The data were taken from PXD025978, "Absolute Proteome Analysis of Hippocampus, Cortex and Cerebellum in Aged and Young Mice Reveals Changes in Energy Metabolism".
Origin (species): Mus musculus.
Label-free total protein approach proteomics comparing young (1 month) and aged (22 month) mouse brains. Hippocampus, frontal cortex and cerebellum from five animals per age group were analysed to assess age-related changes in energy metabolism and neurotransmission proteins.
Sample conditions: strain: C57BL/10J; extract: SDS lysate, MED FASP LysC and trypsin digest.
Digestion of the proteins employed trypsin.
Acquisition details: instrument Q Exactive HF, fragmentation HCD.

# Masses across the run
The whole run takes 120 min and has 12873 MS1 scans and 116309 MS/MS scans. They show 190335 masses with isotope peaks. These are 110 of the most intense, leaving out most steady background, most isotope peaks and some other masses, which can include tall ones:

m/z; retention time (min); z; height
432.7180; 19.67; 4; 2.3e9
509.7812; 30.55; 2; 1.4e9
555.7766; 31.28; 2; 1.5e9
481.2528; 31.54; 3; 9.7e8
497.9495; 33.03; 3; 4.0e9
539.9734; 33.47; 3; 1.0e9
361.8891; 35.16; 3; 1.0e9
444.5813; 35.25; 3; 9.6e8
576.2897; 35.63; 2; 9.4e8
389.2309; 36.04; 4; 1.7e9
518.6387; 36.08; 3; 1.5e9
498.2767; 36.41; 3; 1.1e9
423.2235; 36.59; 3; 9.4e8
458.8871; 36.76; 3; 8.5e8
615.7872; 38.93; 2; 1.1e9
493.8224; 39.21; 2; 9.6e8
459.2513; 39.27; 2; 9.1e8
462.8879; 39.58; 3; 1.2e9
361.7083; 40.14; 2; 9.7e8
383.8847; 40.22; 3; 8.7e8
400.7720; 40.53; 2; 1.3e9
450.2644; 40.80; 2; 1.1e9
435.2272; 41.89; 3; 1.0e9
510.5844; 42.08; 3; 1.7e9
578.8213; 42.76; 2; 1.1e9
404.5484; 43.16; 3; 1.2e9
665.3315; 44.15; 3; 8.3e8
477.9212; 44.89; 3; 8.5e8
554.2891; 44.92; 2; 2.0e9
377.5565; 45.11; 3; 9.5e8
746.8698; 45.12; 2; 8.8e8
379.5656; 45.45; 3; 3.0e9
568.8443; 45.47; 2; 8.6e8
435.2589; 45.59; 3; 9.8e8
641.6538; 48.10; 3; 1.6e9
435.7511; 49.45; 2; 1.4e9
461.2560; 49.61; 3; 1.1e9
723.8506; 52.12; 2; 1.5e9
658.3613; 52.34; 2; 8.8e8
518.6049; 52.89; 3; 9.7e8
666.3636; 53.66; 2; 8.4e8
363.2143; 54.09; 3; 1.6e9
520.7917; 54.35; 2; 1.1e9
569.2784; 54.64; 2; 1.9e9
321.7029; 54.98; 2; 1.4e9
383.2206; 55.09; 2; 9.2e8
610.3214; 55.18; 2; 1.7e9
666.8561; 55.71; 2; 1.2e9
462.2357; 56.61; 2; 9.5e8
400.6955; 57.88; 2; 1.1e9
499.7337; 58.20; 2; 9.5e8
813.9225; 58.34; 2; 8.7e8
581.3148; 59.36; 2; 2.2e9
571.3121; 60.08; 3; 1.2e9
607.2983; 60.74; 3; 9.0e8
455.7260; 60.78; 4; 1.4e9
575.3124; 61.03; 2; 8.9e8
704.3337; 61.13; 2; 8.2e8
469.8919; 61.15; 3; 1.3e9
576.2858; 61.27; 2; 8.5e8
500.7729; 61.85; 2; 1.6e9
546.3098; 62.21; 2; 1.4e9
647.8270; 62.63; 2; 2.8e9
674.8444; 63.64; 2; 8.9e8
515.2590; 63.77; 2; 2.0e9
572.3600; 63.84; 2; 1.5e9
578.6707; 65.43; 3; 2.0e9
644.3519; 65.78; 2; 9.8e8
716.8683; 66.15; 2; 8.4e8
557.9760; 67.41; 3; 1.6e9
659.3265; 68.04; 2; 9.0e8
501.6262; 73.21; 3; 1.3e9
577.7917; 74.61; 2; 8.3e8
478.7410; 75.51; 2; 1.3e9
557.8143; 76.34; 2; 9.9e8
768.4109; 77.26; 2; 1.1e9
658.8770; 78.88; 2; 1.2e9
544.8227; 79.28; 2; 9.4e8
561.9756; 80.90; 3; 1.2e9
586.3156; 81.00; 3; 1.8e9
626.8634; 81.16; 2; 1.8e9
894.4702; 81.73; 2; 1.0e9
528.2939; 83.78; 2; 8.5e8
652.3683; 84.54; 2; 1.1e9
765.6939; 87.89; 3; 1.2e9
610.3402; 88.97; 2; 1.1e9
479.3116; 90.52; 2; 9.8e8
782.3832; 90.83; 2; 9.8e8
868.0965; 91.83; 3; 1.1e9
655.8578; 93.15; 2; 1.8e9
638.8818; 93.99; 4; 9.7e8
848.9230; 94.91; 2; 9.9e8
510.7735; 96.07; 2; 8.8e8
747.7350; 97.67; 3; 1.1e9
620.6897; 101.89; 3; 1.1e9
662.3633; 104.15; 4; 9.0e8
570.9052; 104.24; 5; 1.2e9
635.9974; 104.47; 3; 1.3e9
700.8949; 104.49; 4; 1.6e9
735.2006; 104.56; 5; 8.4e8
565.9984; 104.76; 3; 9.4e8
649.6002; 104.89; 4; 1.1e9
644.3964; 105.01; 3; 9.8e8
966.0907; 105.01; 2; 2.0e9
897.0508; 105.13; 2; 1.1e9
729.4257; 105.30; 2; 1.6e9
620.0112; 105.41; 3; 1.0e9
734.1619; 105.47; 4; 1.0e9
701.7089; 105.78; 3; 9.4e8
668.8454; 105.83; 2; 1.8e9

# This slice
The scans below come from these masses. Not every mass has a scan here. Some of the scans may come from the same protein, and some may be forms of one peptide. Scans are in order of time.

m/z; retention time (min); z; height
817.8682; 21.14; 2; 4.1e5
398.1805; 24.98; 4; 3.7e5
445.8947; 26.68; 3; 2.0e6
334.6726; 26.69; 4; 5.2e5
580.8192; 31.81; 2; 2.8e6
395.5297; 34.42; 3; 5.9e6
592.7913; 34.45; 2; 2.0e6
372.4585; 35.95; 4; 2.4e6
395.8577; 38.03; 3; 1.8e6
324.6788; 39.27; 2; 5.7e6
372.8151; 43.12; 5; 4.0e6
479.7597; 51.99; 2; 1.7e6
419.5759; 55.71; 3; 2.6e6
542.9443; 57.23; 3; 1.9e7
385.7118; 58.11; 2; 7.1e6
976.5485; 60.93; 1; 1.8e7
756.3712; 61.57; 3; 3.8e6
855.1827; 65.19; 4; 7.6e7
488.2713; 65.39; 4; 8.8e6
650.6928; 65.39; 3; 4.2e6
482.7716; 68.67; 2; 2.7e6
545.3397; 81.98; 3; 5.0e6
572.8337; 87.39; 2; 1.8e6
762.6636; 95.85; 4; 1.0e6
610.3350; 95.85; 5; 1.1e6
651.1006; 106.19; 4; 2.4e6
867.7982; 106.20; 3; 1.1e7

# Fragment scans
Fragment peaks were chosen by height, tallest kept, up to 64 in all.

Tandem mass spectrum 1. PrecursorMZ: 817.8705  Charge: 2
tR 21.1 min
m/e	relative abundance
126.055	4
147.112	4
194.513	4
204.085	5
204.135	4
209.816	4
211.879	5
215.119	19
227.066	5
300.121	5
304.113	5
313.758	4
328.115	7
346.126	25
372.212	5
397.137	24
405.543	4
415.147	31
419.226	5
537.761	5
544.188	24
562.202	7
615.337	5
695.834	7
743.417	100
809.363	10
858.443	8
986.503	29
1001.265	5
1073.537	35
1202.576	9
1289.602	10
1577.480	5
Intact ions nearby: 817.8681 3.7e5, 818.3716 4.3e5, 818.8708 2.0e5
Proposed sequence: [+42.0106]-SDTSESGADPARSQGK - near certain
Protein: Melanoma-associated antigen D1 (Maged2, Q9ER67)
Identified fragments: 147.112 y1+; 204.135 y2+; 227.066 b2-H2O+; 304.113 DTS internal; 328.115 b3-H2O+; 346.126 b3+; 415.147 b4-H2O+; 419.226 y4+; 544.188 b5-H2O+; 562.202 b5+; 695.834 y14++; 743.417 y7+; 858.443 y8+; 986.503 y10+; 1073.537 y11+; 1202.576 y12+; 1289.602 y13+

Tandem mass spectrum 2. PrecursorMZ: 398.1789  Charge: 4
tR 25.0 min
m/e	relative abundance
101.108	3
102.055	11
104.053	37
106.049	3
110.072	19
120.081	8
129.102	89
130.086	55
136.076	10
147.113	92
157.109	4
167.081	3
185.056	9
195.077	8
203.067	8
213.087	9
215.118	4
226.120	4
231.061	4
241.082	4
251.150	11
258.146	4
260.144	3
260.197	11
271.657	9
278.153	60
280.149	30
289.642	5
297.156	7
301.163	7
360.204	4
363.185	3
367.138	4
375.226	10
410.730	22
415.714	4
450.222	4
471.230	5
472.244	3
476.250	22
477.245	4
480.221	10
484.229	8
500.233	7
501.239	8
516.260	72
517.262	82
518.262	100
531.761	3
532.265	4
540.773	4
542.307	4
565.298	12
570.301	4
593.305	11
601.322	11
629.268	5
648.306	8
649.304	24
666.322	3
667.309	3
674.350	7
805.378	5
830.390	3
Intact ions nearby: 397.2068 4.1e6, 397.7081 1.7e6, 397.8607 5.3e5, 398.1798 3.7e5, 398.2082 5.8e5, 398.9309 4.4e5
Proposed sequence: unknown

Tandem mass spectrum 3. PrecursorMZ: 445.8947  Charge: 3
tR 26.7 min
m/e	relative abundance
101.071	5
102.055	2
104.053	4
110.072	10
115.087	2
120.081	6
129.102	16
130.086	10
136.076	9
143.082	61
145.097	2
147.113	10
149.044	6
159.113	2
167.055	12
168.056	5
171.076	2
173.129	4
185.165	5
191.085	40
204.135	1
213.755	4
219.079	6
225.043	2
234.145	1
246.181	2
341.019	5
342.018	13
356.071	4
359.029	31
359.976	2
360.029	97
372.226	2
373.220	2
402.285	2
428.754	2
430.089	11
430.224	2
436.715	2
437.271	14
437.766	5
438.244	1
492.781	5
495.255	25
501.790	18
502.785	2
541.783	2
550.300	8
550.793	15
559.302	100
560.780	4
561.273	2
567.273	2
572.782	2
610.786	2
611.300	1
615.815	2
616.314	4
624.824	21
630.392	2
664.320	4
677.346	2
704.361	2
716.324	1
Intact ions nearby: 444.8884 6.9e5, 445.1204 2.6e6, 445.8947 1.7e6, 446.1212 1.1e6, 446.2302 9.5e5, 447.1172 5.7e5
Proposed sequence: SMDESRLDRVK - near certain
Protein: Ras/Rap GTPase-activating protein SynGAP (Syngap1, F6SEU4)
Identified fragments: 102.055 imm(E); 104.053 imm(M); 129.102 y1-H2O+; 130.086 y1-NH3+; 147.113 y1+; 191.085 a2+; 219.079 b2+; 246.181 y2+; 402.285 y3+; 428.754 y7-NH3++; 437.271 y7++; 492.781 y8-H2O++; 501.790 y8++; 550.300 y9-H2O++; 550.793 y9-NH3++; 559.302 y9++; 615.815 y10-H2O++; 616.314 y10-NH3++; 624.824 y10++; 630.392 y5+

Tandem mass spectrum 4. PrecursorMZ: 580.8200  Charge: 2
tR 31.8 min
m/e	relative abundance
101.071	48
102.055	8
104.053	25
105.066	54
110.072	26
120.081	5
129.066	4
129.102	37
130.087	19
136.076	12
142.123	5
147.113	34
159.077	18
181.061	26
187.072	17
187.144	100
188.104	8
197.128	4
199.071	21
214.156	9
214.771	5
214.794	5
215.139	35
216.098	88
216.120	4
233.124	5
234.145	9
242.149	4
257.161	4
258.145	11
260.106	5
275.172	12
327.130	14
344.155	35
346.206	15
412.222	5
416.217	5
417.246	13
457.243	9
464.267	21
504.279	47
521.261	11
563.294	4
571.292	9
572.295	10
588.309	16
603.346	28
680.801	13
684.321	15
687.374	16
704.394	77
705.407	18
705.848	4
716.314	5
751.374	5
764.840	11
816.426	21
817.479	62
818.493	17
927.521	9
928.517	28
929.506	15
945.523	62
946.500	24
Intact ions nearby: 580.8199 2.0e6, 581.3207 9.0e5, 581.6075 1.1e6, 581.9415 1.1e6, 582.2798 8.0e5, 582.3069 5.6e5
Proposed sequence: SQQLTVSAAQK - near certain
Protein: Ras/Rap GTPase-activating protein SynGAP (Syngap1, F6SEU4)
Identified fragments: 101.071 imm(Q); 129.102 y1-H2O+; 130.087 y1-NH3+; 147.113 y1+; 159.077 SA internal; 187.144 LT-CO internal; 188.104 a2+; 197.128 LT-H2O internal; 199.071 b2-NH3+; 214.156 QL-CO internal; 215.139 LT internal; 216.098 b2+; 242.149 QL internal; 257.161 y2-H2O+; 258.145 y2-NH3+; 275.172 y2+; 327.130 b3-NH3+; 344.155 b3+; 346.206 y3+; 417.246 y4+; 457.243 b4+; 464.267 y9-H2O++; 504.279 y5+; 603.346 y6+; 687.374 y7-NH3+; 704.394 y7+; 817.479 y8+; 927.521 y9-H2O+; 928.517 y9-NH3+

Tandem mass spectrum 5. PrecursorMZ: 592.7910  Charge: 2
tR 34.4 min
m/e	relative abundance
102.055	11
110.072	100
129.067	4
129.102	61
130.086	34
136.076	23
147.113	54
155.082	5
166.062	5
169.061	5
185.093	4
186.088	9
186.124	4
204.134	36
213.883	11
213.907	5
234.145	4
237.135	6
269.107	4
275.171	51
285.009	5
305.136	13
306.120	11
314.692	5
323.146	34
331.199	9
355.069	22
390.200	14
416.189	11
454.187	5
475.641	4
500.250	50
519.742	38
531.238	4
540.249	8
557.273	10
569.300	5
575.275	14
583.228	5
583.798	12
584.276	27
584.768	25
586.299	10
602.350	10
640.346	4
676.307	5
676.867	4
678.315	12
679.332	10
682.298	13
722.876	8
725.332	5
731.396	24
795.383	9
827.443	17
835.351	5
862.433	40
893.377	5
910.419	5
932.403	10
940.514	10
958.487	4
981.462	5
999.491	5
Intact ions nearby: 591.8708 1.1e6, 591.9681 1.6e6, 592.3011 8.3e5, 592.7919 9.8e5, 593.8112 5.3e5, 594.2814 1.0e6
Proposed sequence: ANHMEVLDAGK - near certain
Protein: Purine nucleoside phosphorylase (Pnp, P23492)
Identified fragments: 102.055 imm(E); 110.072 imm(H); 129.067 AG internal; 129.102 y1-H2O+; 130.086 y1-NH3+; 147.113 y1+; 169.061 b2-NH3+; 186.088 b2+; 186.124 y2-H2O+; 204.134 y2+; 269.107 HM internal; 275.171 y3+; 305.136 b3-H2O+; 306.120 b3-NH3+; 323.146 b3+; 390.200 y4+; 454.187 b4+; 500.250 y9++; 519.742 b10++; 557.273 y10++; 583.228 b5+; 584.276 prec-NH3++; 602.350 y6+; 682.298 b6+; 731.396 y7+; 795.383 b7+; 862.433 y8+; 893.377 b8-NH3+; 910.419 b8+; 999.491 y9+

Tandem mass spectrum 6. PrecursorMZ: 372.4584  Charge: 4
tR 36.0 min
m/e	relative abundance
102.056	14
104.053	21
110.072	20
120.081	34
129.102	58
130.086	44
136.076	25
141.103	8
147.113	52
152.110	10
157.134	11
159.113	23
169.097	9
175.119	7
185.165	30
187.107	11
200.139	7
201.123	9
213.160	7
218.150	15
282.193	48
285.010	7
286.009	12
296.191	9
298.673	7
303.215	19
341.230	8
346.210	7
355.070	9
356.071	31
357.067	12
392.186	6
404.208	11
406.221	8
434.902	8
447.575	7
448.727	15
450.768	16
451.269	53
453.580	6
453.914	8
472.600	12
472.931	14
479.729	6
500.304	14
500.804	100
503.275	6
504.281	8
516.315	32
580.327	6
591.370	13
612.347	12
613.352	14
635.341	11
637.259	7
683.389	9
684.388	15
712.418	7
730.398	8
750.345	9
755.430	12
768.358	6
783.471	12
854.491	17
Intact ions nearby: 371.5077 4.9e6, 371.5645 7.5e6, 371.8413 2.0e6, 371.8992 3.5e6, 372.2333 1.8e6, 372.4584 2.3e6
Proposed sequence: ALRLHLYRDSDK - near certain
Protein: Ras/Rap GTPase-activating protein SynGAP (Syngap1, F6SEU4)
Identified fragments: 110.072 imm(H); 129.102 y1-H2O+; 130.086 y1-NH3+; 136.076 imm(Y); 147.113 y1+; 157.134 a2+; 296.191 b5++; 341.230 b3+; 392.186 y6++; 434.902 y10+++; 447.575 b11+++; 448.727 y7++; 472.600 y11+++; 472.931 y11+++ iso1; 591.370 b5+; 613.352 b10++

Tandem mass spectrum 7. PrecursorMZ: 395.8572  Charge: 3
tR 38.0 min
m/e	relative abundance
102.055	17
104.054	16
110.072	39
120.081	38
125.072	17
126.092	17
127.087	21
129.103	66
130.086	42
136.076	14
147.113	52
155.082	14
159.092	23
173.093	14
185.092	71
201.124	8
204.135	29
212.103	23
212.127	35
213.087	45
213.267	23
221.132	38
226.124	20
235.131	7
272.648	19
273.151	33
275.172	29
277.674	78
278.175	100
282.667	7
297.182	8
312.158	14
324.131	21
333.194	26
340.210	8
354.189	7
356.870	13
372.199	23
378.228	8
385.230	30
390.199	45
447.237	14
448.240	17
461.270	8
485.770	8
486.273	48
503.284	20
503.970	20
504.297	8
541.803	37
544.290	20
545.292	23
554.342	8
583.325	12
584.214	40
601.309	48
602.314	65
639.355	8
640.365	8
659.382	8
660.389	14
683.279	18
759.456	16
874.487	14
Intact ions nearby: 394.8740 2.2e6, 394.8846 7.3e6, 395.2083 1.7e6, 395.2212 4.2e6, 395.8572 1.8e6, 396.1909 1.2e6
Relative to scan 5, this peptide measures about 0.98 Da heavier. The peaks in common include scan 5's y1+, y2+, y3+ and y4+. Shifted by that mass: scan 5's b3+ to 324.131, b5+ to 584.214, b6+ to 683.279.
Proposed sequence: AN[+0.9840]HMEVLDAGK - very likely
Protein: Purine nucleoside phosphorylase (Pnp, P23492)
Identified fragments: 102.055 imm(E); 104.054 imm(M); 110.072 imm(H); 129.103 y1-H2O+; 130.086 y1-NH3+; 147.113 y1+; 204.135 y2+; 275.172 y3+; 324.131 b3+; 390.199 y4+; 503.284 y5+; 584.214 b5+; 683.279 b6+

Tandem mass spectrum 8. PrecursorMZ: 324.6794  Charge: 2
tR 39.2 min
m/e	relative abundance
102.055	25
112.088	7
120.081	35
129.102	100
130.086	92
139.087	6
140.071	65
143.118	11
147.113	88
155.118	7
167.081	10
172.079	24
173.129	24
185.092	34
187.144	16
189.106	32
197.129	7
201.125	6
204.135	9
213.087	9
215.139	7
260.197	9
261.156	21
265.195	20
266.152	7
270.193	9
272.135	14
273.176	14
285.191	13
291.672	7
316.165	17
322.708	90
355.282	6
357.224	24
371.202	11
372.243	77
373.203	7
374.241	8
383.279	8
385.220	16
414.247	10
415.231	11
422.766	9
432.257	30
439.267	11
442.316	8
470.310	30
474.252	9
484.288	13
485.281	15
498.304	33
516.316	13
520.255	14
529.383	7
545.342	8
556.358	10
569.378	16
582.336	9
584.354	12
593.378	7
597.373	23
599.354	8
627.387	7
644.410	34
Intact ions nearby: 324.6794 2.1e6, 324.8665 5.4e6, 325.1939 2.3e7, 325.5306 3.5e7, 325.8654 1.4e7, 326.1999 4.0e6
Proposed sequence: KGMAGGK - very likely
Protein: Dual E2 ubiquitin-conjugating enzyme/E3 ubiquitin-protein ligase BIRC6 (Birc6, O88738)
Identified fragments: 129.102 y1-H2O+; 130.086 y1-NH3+; 147.113 y1+; 204.135 y2+; 261.156 y3+; 316.165 prec-NH3++; 520.255 y6+

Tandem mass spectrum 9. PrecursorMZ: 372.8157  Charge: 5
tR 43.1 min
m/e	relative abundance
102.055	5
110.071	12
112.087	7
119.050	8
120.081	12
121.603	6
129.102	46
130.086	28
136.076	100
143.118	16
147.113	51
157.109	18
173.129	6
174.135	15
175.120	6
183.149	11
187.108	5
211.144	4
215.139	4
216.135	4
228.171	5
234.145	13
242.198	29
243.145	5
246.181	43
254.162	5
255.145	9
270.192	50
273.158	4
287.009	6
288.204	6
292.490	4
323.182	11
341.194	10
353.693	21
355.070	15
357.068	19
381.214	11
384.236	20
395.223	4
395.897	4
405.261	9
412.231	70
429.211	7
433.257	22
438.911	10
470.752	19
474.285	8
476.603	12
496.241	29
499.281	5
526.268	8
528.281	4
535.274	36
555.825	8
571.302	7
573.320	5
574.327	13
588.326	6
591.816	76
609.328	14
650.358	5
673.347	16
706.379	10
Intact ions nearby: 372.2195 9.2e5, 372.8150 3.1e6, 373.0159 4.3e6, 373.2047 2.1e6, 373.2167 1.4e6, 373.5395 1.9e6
Proposed sequence: not identified
Part of the spectrum fits: RPSAPIDFSK [z=3] - 147.113 y1+; 234.145 y2+; 254.162 b2+; 341.194 b3+; 381.214 y3+; 412.231 b4+; 496.241 y4+; 609.328 y5+; 706.379 y6+

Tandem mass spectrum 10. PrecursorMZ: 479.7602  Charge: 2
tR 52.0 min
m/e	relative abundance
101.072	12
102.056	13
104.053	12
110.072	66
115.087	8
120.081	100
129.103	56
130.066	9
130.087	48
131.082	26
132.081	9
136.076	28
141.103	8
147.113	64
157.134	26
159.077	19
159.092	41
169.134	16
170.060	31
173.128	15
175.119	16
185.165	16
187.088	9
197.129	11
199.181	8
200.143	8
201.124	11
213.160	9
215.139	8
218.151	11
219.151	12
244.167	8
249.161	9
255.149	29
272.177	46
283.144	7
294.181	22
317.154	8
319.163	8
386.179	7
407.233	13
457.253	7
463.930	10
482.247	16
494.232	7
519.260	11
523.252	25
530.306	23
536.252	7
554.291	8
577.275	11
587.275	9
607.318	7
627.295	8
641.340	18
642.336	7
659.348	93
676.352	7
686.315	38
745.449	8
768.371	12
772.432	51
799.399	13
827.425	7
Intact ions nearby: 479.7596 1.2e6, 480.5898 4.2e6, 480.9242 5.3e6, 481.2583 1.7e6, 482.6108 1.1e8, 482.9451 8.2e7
Proposed sequence: WIENLQR - very likely
Protein: Ras/Rap GTPase-activating protein SynGAP (Syngap1, F6SEU4)
Identified fragments: 101.072 imm(Q); 102.056 imm(E); 159.092 imm(W); 175.119 y1+; 272.177 a2+; 530.306 y4+; 641.340 y5-H2O+; 659.348 y5+; 772.432 y6+
Probable co-eluting peptide: SAIYGFGDK [z=2] - 147.113 y1+; 159.077 b2+; 319.163 y3+; 523.252 y5+; 686.315 y6+; 799.399 y7+

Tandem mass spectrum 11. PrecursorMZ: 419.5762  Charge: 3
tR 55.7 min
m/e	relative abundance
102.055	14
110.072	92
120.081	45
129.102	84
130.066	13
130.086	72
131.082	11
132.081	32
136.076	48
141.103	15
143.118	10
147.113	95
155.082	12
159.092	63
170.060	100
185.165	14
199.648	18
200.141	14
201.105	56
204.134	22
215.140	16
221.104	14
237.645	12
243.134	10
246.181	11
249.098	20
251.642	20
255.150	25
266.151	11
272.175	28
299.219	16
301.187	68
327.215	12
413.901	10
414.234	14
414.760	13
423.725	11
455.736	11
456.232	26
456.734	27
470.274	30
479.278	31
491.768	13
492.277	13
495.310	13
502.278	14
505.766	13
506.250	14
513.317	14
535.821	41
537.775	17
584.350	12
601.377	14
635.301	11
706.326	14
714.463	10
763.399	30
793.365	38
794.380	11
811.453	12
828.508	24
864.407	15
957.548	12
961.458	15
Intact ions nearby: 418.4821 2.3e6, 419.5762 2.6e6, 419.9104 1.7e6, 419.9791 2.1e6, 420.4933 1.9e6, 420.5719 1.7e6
Proposed sequence: WIENLQRAVK - near certain
Protein: Ras/Rap GTPase-activating protein SynGAP (Syngap1, F6SEU4)
Identified fragments: 102.055 imm(E); 129.102 y1-H2O+; 130.086 y1-NH3+; 147.113 y1+; 159.092 imm(W); 246.181 y2+; 272.175 a2+; 327.215 RAV internal; 413.901 prec-NH3+++; 414.234 prec-NH3+++ iso1; 414.760 y7++; 470.274 y8-H2O++; 479.278 y8++; 535.821 y9++; 584.350 y5-NH3+; 601.377 y5+; 714.463 y6+; 828.508 y7+; 957.548 y8+

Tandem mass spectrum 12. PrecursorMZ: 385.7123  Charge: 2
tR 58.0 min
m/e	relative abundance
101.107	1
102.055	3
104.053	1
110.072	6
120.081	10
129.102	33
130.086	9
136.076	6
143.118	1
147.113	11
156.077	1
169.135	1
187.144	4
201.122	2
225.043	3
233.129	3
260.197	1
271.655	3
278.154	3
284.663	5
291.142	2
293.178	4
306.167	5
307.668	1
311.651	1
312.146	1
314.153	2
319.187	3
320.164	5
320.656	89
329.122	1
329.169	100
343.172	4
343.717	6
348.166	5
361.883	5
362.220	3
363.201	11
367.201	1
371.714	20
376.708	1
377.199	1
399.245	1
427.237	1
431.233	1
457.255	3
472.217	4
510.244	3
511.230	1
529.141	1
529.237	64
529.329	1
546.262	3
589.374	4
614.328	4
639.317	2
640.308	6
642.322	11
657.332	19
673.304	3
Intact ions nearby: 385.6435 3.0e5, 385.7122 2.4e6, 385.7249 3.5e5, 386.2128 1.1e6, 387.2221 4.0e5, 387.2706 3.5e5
Proposed sequence: none found

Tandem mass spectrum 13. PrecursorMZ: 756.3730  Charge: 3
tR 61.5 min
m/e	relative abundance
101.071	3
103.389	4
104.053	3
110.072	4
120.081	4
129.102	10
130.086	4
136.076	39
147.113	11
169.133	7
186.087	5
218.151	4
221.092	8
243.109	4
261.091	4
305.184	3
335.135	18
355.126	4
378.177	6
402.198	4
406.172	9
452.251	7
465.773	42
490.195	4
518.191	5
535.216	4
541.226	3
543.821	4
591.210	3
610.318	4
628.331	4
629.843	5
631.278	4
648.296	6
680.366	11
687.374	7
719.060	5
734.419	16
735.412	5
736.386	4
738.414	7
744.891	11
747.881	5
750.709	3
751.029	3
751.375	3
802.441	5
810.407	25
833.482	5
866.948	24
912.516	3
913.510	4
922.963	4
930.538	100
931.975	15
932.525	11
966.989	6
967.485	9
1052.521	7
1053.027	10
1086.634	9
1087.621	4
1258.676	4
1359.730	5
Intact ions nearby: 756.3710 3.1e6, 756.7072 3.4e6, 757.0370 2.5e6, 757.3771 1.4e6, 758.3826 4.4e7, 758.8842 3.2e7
Proposed sequence: YGNAELMETGDGVPVSSRVSAK - near certain
Protein: Disco interacting protein 2 homolog C (Dip2c, E9PWR4)
Identified fragments: 104.053 imm(M); 129.102 y1-H2O+; 130.086 y1-NH3+; 136.076 imm(Y); 147.113 y1+; 186.087 NA internal; 218.151 y2+; 221.092 b2+; 243.109 GNA internal; 261.091 ME internal; 305.184 y3+; 335.135 b3+; 378.177 a4+; 406.172 b4+; 465.773 y9++; 518.191 b5-NH3+; 535.216 b5+; 543.821 y11++; 629.843 y13++; 631.278 b6-NH3+; 648.296 b6+; 680.366 y14++; 734.419 y7+; 744.891 y15++; 810.407 y16++; 833.482 y8+; 866.948 y17++; 913.510 y9-NH3+; 922.963 y18-NH3++; 930.538 y9+; 966.989 y19++; 967.485 y19++ iso1; 1052.521 y21++; 1053.027 y21++ iso1; 1086.634 y11+; 1258.676 y13+; 1359.730 y14+

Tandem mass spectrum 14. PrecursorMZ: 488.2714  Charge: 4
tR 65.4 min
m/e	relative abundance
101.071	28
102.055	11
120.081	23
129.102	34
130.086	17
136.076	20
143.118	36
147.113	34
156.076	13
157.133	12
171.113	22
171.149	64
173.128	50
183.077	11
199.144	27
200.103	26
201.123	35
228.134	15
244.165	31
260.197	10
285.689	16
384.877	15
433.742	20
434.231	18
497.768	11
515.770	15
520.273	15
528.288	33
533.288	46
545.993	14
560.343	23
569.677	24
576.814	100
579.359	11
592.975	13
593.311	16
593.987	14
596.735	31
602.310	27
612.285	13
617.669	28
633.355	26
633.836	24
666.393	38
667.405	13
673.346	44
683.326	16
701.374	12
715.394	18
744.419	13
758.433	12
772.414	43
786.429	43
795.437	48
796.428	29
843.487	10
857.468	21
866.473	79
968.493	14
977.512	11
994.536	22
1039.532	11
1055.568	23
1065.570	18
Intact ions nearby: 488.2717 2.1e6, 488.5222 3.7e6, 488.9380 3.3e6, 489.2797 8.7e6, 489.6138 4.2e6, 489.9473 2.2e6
Proposed sequence: VATRGLCAIAQAESLRYK - near certain
Protein: Small ribosomal subunit protein uS3 (Rps3, P62908)
Identified fragments: 101.071 imm(Q); 102.055 imm(E); 129.102 y1-H2O+; 130.086 y1-NH3+; 136.076 imm(Y); 143.118 a2+; 147.113 y1+; 171.113 b2+; 244.165 a3+; 433.742 y7++; 497.768 y8++; 533.288 y9++; 579.359 y4+; 593.987 y16+++; 617.669 y17+++; 633.836 b13-H2O++; 666.393 y5+; 701.374 b7+; 744.419 a8+; 772.414 b8+; 795.437 y6+; 866.473 y7+; 977.512 y8-NH3+; 994.536 y8+; 1065.570 y9+

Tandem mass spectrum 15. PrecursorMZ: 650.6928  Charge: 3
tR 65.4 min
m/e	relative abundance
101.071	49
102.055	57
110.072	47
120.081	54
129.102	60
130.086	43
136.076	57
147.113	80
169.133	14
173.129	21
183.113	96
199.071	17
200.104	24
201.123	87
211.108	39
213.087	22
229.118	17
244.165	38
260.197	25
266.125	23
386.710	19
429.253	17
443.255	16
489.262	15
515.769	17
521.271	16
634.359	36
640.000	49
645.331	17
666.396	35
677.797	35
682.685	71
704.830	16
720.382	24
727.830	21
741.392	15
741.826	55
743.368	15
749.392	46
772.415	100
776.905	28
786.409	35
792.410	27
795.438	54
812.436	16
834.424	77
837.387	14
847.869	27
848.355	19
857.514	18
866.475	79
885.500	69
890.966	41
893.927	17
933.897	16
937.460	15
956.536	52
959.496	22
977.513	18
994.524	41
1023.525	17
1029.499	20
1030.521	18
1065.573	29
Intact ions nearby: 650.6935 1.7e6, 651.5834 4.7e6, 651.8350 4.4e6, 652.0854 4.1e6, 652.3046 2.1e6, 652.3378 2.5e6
Same neutral mass as scan 14, in a different charge state and at about the same time. The peaks in common include that scan's b8+, y1+, y5+, y6+, y7+ and y9+.
Proposed sequence: VATRGLCAIAQAESLRYK - very likely
Protein: Small ribosomal subunit protein uS3 (Rps3, P62908)
Identified fragments: 101.071 imm(Q); 102.055 imm(E); 129.102 y1-H2O+; 130.086 y1-NH3+; 136.076 imm(Y); 147.113 y1+; 244.165 a3+; 386.710 b8++; 443.255 b9++; 489.262 y8-NH3++; 666.396 y5+; 772.415 b8+; 795.438 y6+; 812.436 b16-NH3++; 866.475 y7+; 885.500 b9+; 956.536 b10+; 977.513 y8-NH3+; 1065.573 y9+

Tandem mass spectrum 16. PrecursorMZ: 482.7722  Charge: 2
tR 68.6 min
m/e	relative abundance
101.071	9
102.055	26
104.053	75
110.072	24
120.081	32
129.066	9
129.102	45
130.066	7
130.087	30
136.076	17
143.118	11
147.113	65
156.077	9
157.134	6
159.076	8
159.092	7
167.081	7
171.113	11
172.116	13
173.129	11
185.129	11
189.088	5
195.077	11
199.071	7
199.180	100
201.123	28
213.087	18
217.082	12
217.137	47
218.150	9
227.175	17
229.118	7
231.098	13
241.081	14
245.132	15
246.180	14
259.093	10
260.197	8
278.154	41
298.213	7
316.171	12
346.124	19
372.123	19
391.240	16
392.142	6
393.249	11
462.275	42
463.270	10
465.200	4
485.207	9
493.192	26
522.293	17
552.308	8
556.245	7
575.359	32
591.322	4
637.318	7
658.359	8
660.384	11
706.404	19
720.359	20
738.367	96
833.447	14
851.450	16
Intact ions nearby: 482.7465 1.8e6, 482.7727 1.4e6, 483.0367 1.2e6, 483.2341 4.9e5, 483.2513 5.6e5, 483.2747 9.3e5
Proposed sequence: LITDEFVK - near certain
Protein: Melanoma-associated antigen D1 (Maged2, Q9ER67)
Identified fragments: 102.055 imm(E); 120.081 imm(F); 129.102 y1-H2O+; 130.087 y1-NH3+; 147.113 y1+; 199.180 a2+; 227.175 b2+; 246.180 y2+; 346.124 TDE internal; 393.249 y3+; 493.192 TDEF internal; 522.293 y4+; 637.318 y5+; 720.359 y6-H2O+; 738.367 y6+; 833.447 y7-H2O+; 851.450 y7+

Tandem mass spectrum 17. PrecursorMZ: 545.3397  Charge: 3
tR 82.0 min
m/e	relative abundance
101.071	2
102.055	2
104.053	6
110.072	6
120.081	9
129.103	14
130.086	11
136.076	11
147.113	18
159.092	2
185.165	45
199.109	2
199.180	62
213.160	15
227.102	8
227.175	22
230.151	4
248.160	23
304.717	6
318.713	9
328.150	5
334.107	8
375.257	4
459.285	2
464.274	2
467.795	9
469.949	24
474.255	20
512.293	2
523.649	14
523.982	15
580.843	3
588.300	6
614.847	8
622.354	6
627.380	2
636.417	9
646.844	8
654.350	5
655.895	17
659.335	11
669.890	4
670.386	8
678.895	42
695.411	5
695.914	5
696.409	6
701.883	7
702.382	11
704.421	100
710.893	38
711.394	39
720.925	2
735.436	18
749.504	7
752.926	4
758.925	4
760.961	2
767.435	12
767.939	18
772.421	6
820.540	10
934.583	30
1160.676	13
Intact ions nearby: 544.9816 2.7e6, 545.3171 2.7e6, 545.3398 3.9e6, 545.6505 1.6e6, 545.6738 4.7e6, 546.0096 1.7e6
Proposed sequence: ILPGVRIIIANPETK - near certain
Protein: Disco interacting protein 2 homolog C (Dip2c, E9PWR4)
Identified fragments: 102.055 imm(E); 129.103 y1-H2O+; 130.086 y1-NH3+; 147.113 y1+; 199.109 PE-CO internal; 199.180 a2+; 227.102 PE internal; 227.175 b2+; 230.151 y2-H2O+; 248.160 y2+; 318.713 b6++; 328.150 PET internal; 375.257 b7++; 469.949 y13+++; 474.255 y4+; 588.300 y5+; 627.380 y11++; 636.417 b6+; 655.895 y12++; 659.335 y6+; 695.411 y13-H2O++; 695.914 y13-NH3++; 704.421 y13++; 735.436 b14-H2O++; 749.504 b7+; 760.961 y14++; 772.421 y7+

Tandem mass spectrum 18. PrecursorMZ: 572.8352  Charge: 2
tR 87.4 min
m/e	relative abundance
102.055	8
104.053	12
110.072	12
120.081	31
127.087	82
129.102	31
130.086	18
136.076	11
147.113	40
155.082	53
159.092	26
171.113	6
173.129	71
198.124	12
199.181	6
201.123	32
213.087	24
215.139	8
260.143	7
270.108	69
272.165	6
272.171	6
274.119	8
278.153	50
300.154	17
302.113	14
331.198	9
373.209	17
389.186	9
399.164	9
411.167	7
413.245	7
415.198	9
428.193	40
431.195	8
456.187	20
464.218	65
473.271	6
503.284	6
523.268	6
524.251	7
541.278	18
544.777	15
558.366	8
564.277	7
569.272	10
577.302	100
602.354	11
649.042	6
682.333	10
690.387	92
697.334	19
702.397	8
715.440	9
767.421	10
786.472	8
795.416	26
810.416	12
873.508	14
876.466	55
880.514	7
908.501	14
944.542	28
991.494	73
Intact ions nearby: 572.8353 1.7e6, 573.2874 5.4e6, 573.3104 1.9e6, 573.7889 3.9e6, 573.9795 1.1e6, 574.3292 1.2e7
Proposed sequence: SIASAIVNELK - near certain
Protein: Dual E2 ubiquitin-conjugating enzyme/E3 ubiquitin-protein ligase BIRC6 (Birc6, O88738)
Identified fragments: 102.055 imm(E); 129.102 y1-H2O+; 130.086 y1-NH3+; 147.113 y1+; 173.129 a2+; 201.123 b2+; 272.165 b3+; 503.284 y4+; 602.354 y5+; 715.440 y6+; 786.472 y7+; 873.508 y8+; 944.542 y9+
Probable co-eluting peptide: GPDWILGEMK [z=2] - 155.082 b2+; 270.108 b3+; 278.153 y2+; 456.187 b4+; 464.218 y4+; 569.272 b5+; 577.302 y5+; 690.387 y6+; 876.466 y7+; 991.494 y8+

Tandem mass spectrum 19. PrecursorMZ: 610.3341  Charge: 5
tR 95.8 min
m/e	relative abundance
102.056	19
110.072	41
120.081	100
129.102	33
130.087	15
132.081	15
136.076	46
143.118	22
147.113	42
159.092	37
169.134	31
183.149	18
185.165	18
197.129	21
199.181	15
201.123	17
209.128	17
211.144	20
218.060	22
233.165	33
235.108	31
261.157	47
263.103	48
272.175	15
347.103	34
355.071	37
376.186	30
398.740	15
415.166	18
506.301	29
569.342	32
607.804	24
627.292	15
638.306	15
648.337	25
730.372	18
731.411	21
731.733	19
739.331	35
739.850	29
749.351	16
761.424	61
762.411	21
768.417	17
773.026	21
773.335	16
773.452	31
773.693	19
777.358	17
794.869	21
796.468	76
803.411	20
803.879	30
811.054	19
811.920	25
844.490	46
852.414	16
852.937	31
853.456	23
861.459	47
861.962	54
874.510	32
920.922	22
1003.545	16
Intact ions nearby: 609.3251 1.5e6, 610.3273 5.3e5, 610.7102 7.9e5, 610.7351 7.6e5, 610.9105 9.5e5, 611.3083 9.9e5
Proposed sequence: WLLQHTEYRPQVAVICGSGLGGLTAHLK - toss-up
Protein: Purine nucleoside phosphorylase (Pnp, P23492), if the peptide is right
Identified fragments: 102.056 imm(E); 110.072 imm(H); 129.102 y1-H2O+; 130.087 y1-NH3+; 136.076 imm(Y); 147.113 y1+; 159.092 imm(W); 272.175 a2+; 398.740 y8++; 569.342 y5+; 796.468 y8+; 803.411 b13-NH3++; 811.920 b13++; 861.459 b14++; 861.962 b14++ iso1

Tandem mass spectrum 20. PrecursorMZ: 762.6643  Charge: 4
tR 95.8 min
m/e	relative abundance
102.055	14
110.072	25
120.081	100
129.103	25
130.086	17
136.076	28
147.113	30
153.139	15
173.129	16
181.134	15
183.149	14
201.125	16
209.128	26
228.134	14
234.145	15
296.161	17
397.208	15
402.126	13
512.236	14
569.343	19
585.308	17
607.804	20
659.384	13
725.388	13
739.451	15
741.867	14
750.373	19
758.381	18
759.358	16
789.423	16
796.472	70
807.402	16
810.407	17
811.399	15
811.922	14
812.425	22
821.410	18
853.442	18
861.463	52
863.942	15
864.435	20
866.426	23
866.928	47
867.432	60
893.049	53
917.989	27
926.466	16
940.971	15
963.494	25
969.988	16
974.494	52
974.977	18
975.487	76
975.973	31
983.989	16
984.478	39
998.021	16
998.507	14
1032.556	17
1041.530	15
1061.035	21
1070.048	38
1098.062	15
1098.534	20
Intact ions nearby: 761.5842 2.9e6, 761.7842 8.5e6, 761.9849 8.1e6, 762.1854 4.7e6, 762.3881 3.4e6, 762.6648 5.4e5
Proposed sequence: WLLQHTEYRPQVAVICGSGLGGLTAHLK - very likely
Protein: Purine nucleoside phosphorylase (Pnp, P23492)
Identified fragments: 102.055 imm(E); 110.072 imm(H); 129.103 y1-H2O+; 130.086 y1-NH3+; 136.076 imm(Y); 147.113 y1+; 228.134 GLG internal; 569.343 y5+; 739.451 y7+; 789.423 b22+++; 796.472 y8+; 811.922 b13++; 812.425 b13++ iso1; 861.463 b14++; 917.989 b15++; 998.021 b17++; 1041.530 b18++; 1061.035 b19-H2O++; 1070.048 b19++

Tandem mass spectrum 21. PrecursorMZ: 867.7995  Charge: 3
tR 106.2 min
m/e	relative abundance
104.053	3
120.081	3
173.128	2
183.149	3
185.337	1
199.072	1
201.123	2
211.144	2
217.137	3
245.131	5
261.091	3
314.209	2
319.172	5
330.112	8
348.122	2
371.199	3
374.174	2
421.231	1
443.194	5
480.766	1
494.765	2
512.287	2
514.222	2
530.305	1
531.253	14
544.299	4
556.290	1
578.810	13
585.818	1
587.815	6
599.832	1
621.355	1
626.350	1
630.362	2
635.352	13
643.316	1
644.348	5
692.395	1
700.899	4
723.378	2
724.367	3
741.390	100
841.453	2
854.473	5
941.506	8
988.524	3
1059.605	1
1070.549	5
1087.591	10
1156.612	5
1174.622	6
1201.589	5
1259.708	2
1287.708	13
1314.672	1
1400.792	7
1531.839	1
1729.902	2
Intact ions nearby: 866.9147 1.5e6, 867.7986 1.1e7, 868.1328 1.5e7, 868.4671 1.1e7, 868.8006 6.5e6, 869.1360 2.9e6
Proposed sequence: AAAQTLERFVSILMESIPLPDRGS - near certain
Protein: Purine nucleoside phosphorylase (Pnp, P23492)
Identified fragments: 104.053 imm(M); 120.081 imm(F); 173.128 SI-CO internal; 183.149 IP-CO internal; 201.123 SI internal; 211.144 IP internal; 217.137 LM-CO internal; 245.131 LM internal; 261.091 ME internal; 314.209 SIL internal; 319.172 y3+; 330.112 MES-H2O internal; 348.122 MES internal; 371.199 y7++; 374.174 LME internal; 421.231 b8++; 494.765 b9++; 514.222 y5-NH3+; 531.253 y5+; 544.299 b10++; 578.810 b11-H2O++; 587.815 b11++; 635.352 b12-H2O++; 700.899 b13++; 723.378 y7-H2O+; 724.367 y7-NH3+; 741.390 y7+; 841.453 b8+; 854.473 y8+; 941.506 y9+; 988.524 b9+; 1070.549 y10+; 1087.591 b10+; 1156.612 b11-H2O+; 1174.622 b11+; 1201.589 y11+; 1259.708 a12+; 1287.708 b12+; 1314.672 y12+; 1400.792 b13+; 1531.839 b14+; 1729.902 b16-H2O+

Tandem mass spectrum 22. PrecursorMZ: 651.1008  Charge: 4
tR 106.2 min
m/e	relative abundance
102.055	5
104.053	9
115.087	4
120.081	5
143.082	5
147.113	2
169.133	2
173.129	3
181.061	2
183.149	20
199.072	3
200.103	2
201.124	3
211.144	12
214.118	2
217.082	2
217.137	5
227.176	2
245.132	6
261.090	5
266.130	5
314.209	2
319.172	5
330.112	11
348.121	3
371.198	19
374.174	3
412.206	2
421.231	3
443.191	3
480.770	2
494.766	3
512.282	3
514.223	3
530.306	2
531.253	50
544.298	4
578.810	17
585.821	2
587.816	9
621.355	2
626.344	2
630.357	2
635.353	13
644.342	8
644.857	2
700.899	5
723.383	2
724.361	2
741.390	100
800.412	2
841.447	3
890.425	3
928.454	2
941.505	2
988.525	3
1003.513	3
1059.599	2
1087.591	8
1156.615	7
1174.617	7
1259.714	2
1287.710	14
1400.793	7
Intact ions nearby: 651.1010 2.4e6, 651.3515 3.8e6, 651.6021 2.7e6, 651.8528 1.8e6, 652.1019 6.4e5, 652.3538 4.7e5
The same neutral mass as scan 21, at another charge and at about the same time. The peaks in common include scan 21's b12+, b13+, b13++, y3+, y5+, y7+, y7++ and y9+.
Proposed sequence: AAAQTLERFVSILMESIPLPDRGS - near certain
Protein: Purine nucleoside phosphorylase (Pnp, P23492)
Identified fragments: 102.055 imm(E); 104.053 imm(M); 115.087 a2+; 120.081 imm(F); 143.082 b2+; 173.129 SI-CO internal; 183.149 IP-CO internal; 199.072 ES-H2O internal; 200.103 AQ internal; 201.124 SI internal; 211.144 IP internal; 214.118 b3+; 217.082 ES internal; 217.137 LM-CO internal; 227.176 IL internal; 245.132 LM internal; 261.090 ME internal; 266.130 y5++; 314.209 SIL internal; 319.172 y3+; 330.112 MES-H2O internal; 348.121 MES internal; 371.198 y7++; 374.174 LME internal; 421.231 b8++; 494.766 b9++; 514.223 y5-NH3+; 531.253 y5+; 544.298 b10++; 578.810 b11-H2O++; 587.816 b11++; 635.353 b12-H2O++; 644.342 y6+; 700.899 b13++; 723.383 y7-H2O+; 724.361 y7-NH3+; 741.390 y7+; 841.447 b8+; 941.505 y9+; 988.525 b9+; 1059.599 a10+; 1087.591 b10+; 1156.615 b11-H2O+; 1174.617 b11+; 1259.714 a12+; 1287.710 b12+; 1400.793 b13+

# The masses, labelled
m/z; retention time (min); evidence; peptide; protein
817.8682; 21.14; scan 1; [+42.0106]-SDTSESGADPARSQGK; Maged2
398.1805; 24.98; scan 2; unknown; -
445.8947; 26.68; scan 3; SMDESRLDRVK; Syngap1
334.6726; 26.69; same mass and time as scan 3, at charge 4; SMDESRLDRVK; Syngap1
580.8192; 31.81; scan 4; SQQLTVSAAQK; Syngap1
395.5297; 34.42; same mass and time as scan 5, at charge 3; ANHMEVLDAGK; Pnp
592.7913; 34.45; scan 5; ANHMEVLDAGK; Pnp
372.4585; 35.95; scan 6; ALRLHLYRDSDK; Syngap1
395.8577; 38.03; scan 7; AN[+0.9840]HMEVLDAGK; Pnp
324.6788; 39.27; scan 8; KGMAGGK; Birc6
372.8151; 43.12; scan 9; unknown; -
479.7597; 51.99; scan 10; WIENLQR; Syngap1
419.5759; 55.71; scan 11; WIENLQRAVK; Syngap1
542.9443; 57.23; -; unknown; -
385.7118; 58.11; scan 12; unknown; -
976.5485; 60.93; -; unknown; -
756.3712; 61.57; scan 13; YGNAELMETGDGVPVSSRVSAK; Dip2c
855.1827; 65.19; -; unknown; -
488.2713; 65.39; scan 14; VATRGLCAIAQAESLRYK; Rps3
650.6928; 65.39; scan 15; VATRGLCAIAQAESLRYK; Rps3
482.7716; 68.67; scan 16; LITDEFVK; Maged2
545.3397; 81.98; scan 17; ILPGVRIIIANPETK; Dip2c
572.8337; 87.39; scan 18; SIASAIVNELK; Birc6
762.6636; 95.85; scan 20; WLLQHTEYRPQVAVICGSGLGGLTAHLK; Pnp
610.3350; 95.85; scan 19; WLLQHTEYRPQVAVICGSGLGGLTAHLK (uncertain); Pnp, if the peptide is right
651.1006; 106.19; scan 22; AAAQTLERFVSILMESIPLPDRGS; Pnp
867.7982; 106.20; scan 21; AAAQTLERFVSILMESIPLPDRGS; Pnp

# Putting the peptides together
- Scans 1 and 16: 2 peptides of Melanoma-associated antigen D1 (Maged2, Q9ER67). These scans cover residues 2-17 and 415-422 of its 616 residues.
- Scans 3, 4, 6, 10 and 11: 5 peptides of Ras/Rap GTPase-activating protein SynGAP (Syngap1, F6SEU4). These scans cover residues 242-251, 322-333, 1070-1080 and 1183-1193 of its 1340 residues.
- Scans 5, 7, 20, 21 and 22: 3 peptides of Purine nucleoside phosphorylase (Pnp, P23492). These scans cover residues 16-43 and 255-289 of its 289 residues. Scan 19 may belong here too.
- Scans 8 and 18: 2 peptides of Dual E2 ubiquitin-conjugating enzyme/E3 ubiquitin-protein ligase BIRC6 (Birc6, O88738). These scans cover residues 233-243 and 1214-1220 of its 4882 residues.
- Scans 13 and 17: 2 peptides of Disco interacting protein 2 homolog C (Dip2c, E9PWR4). These scans cover residues 236-257 and 1350-1364 of its 1557 residues.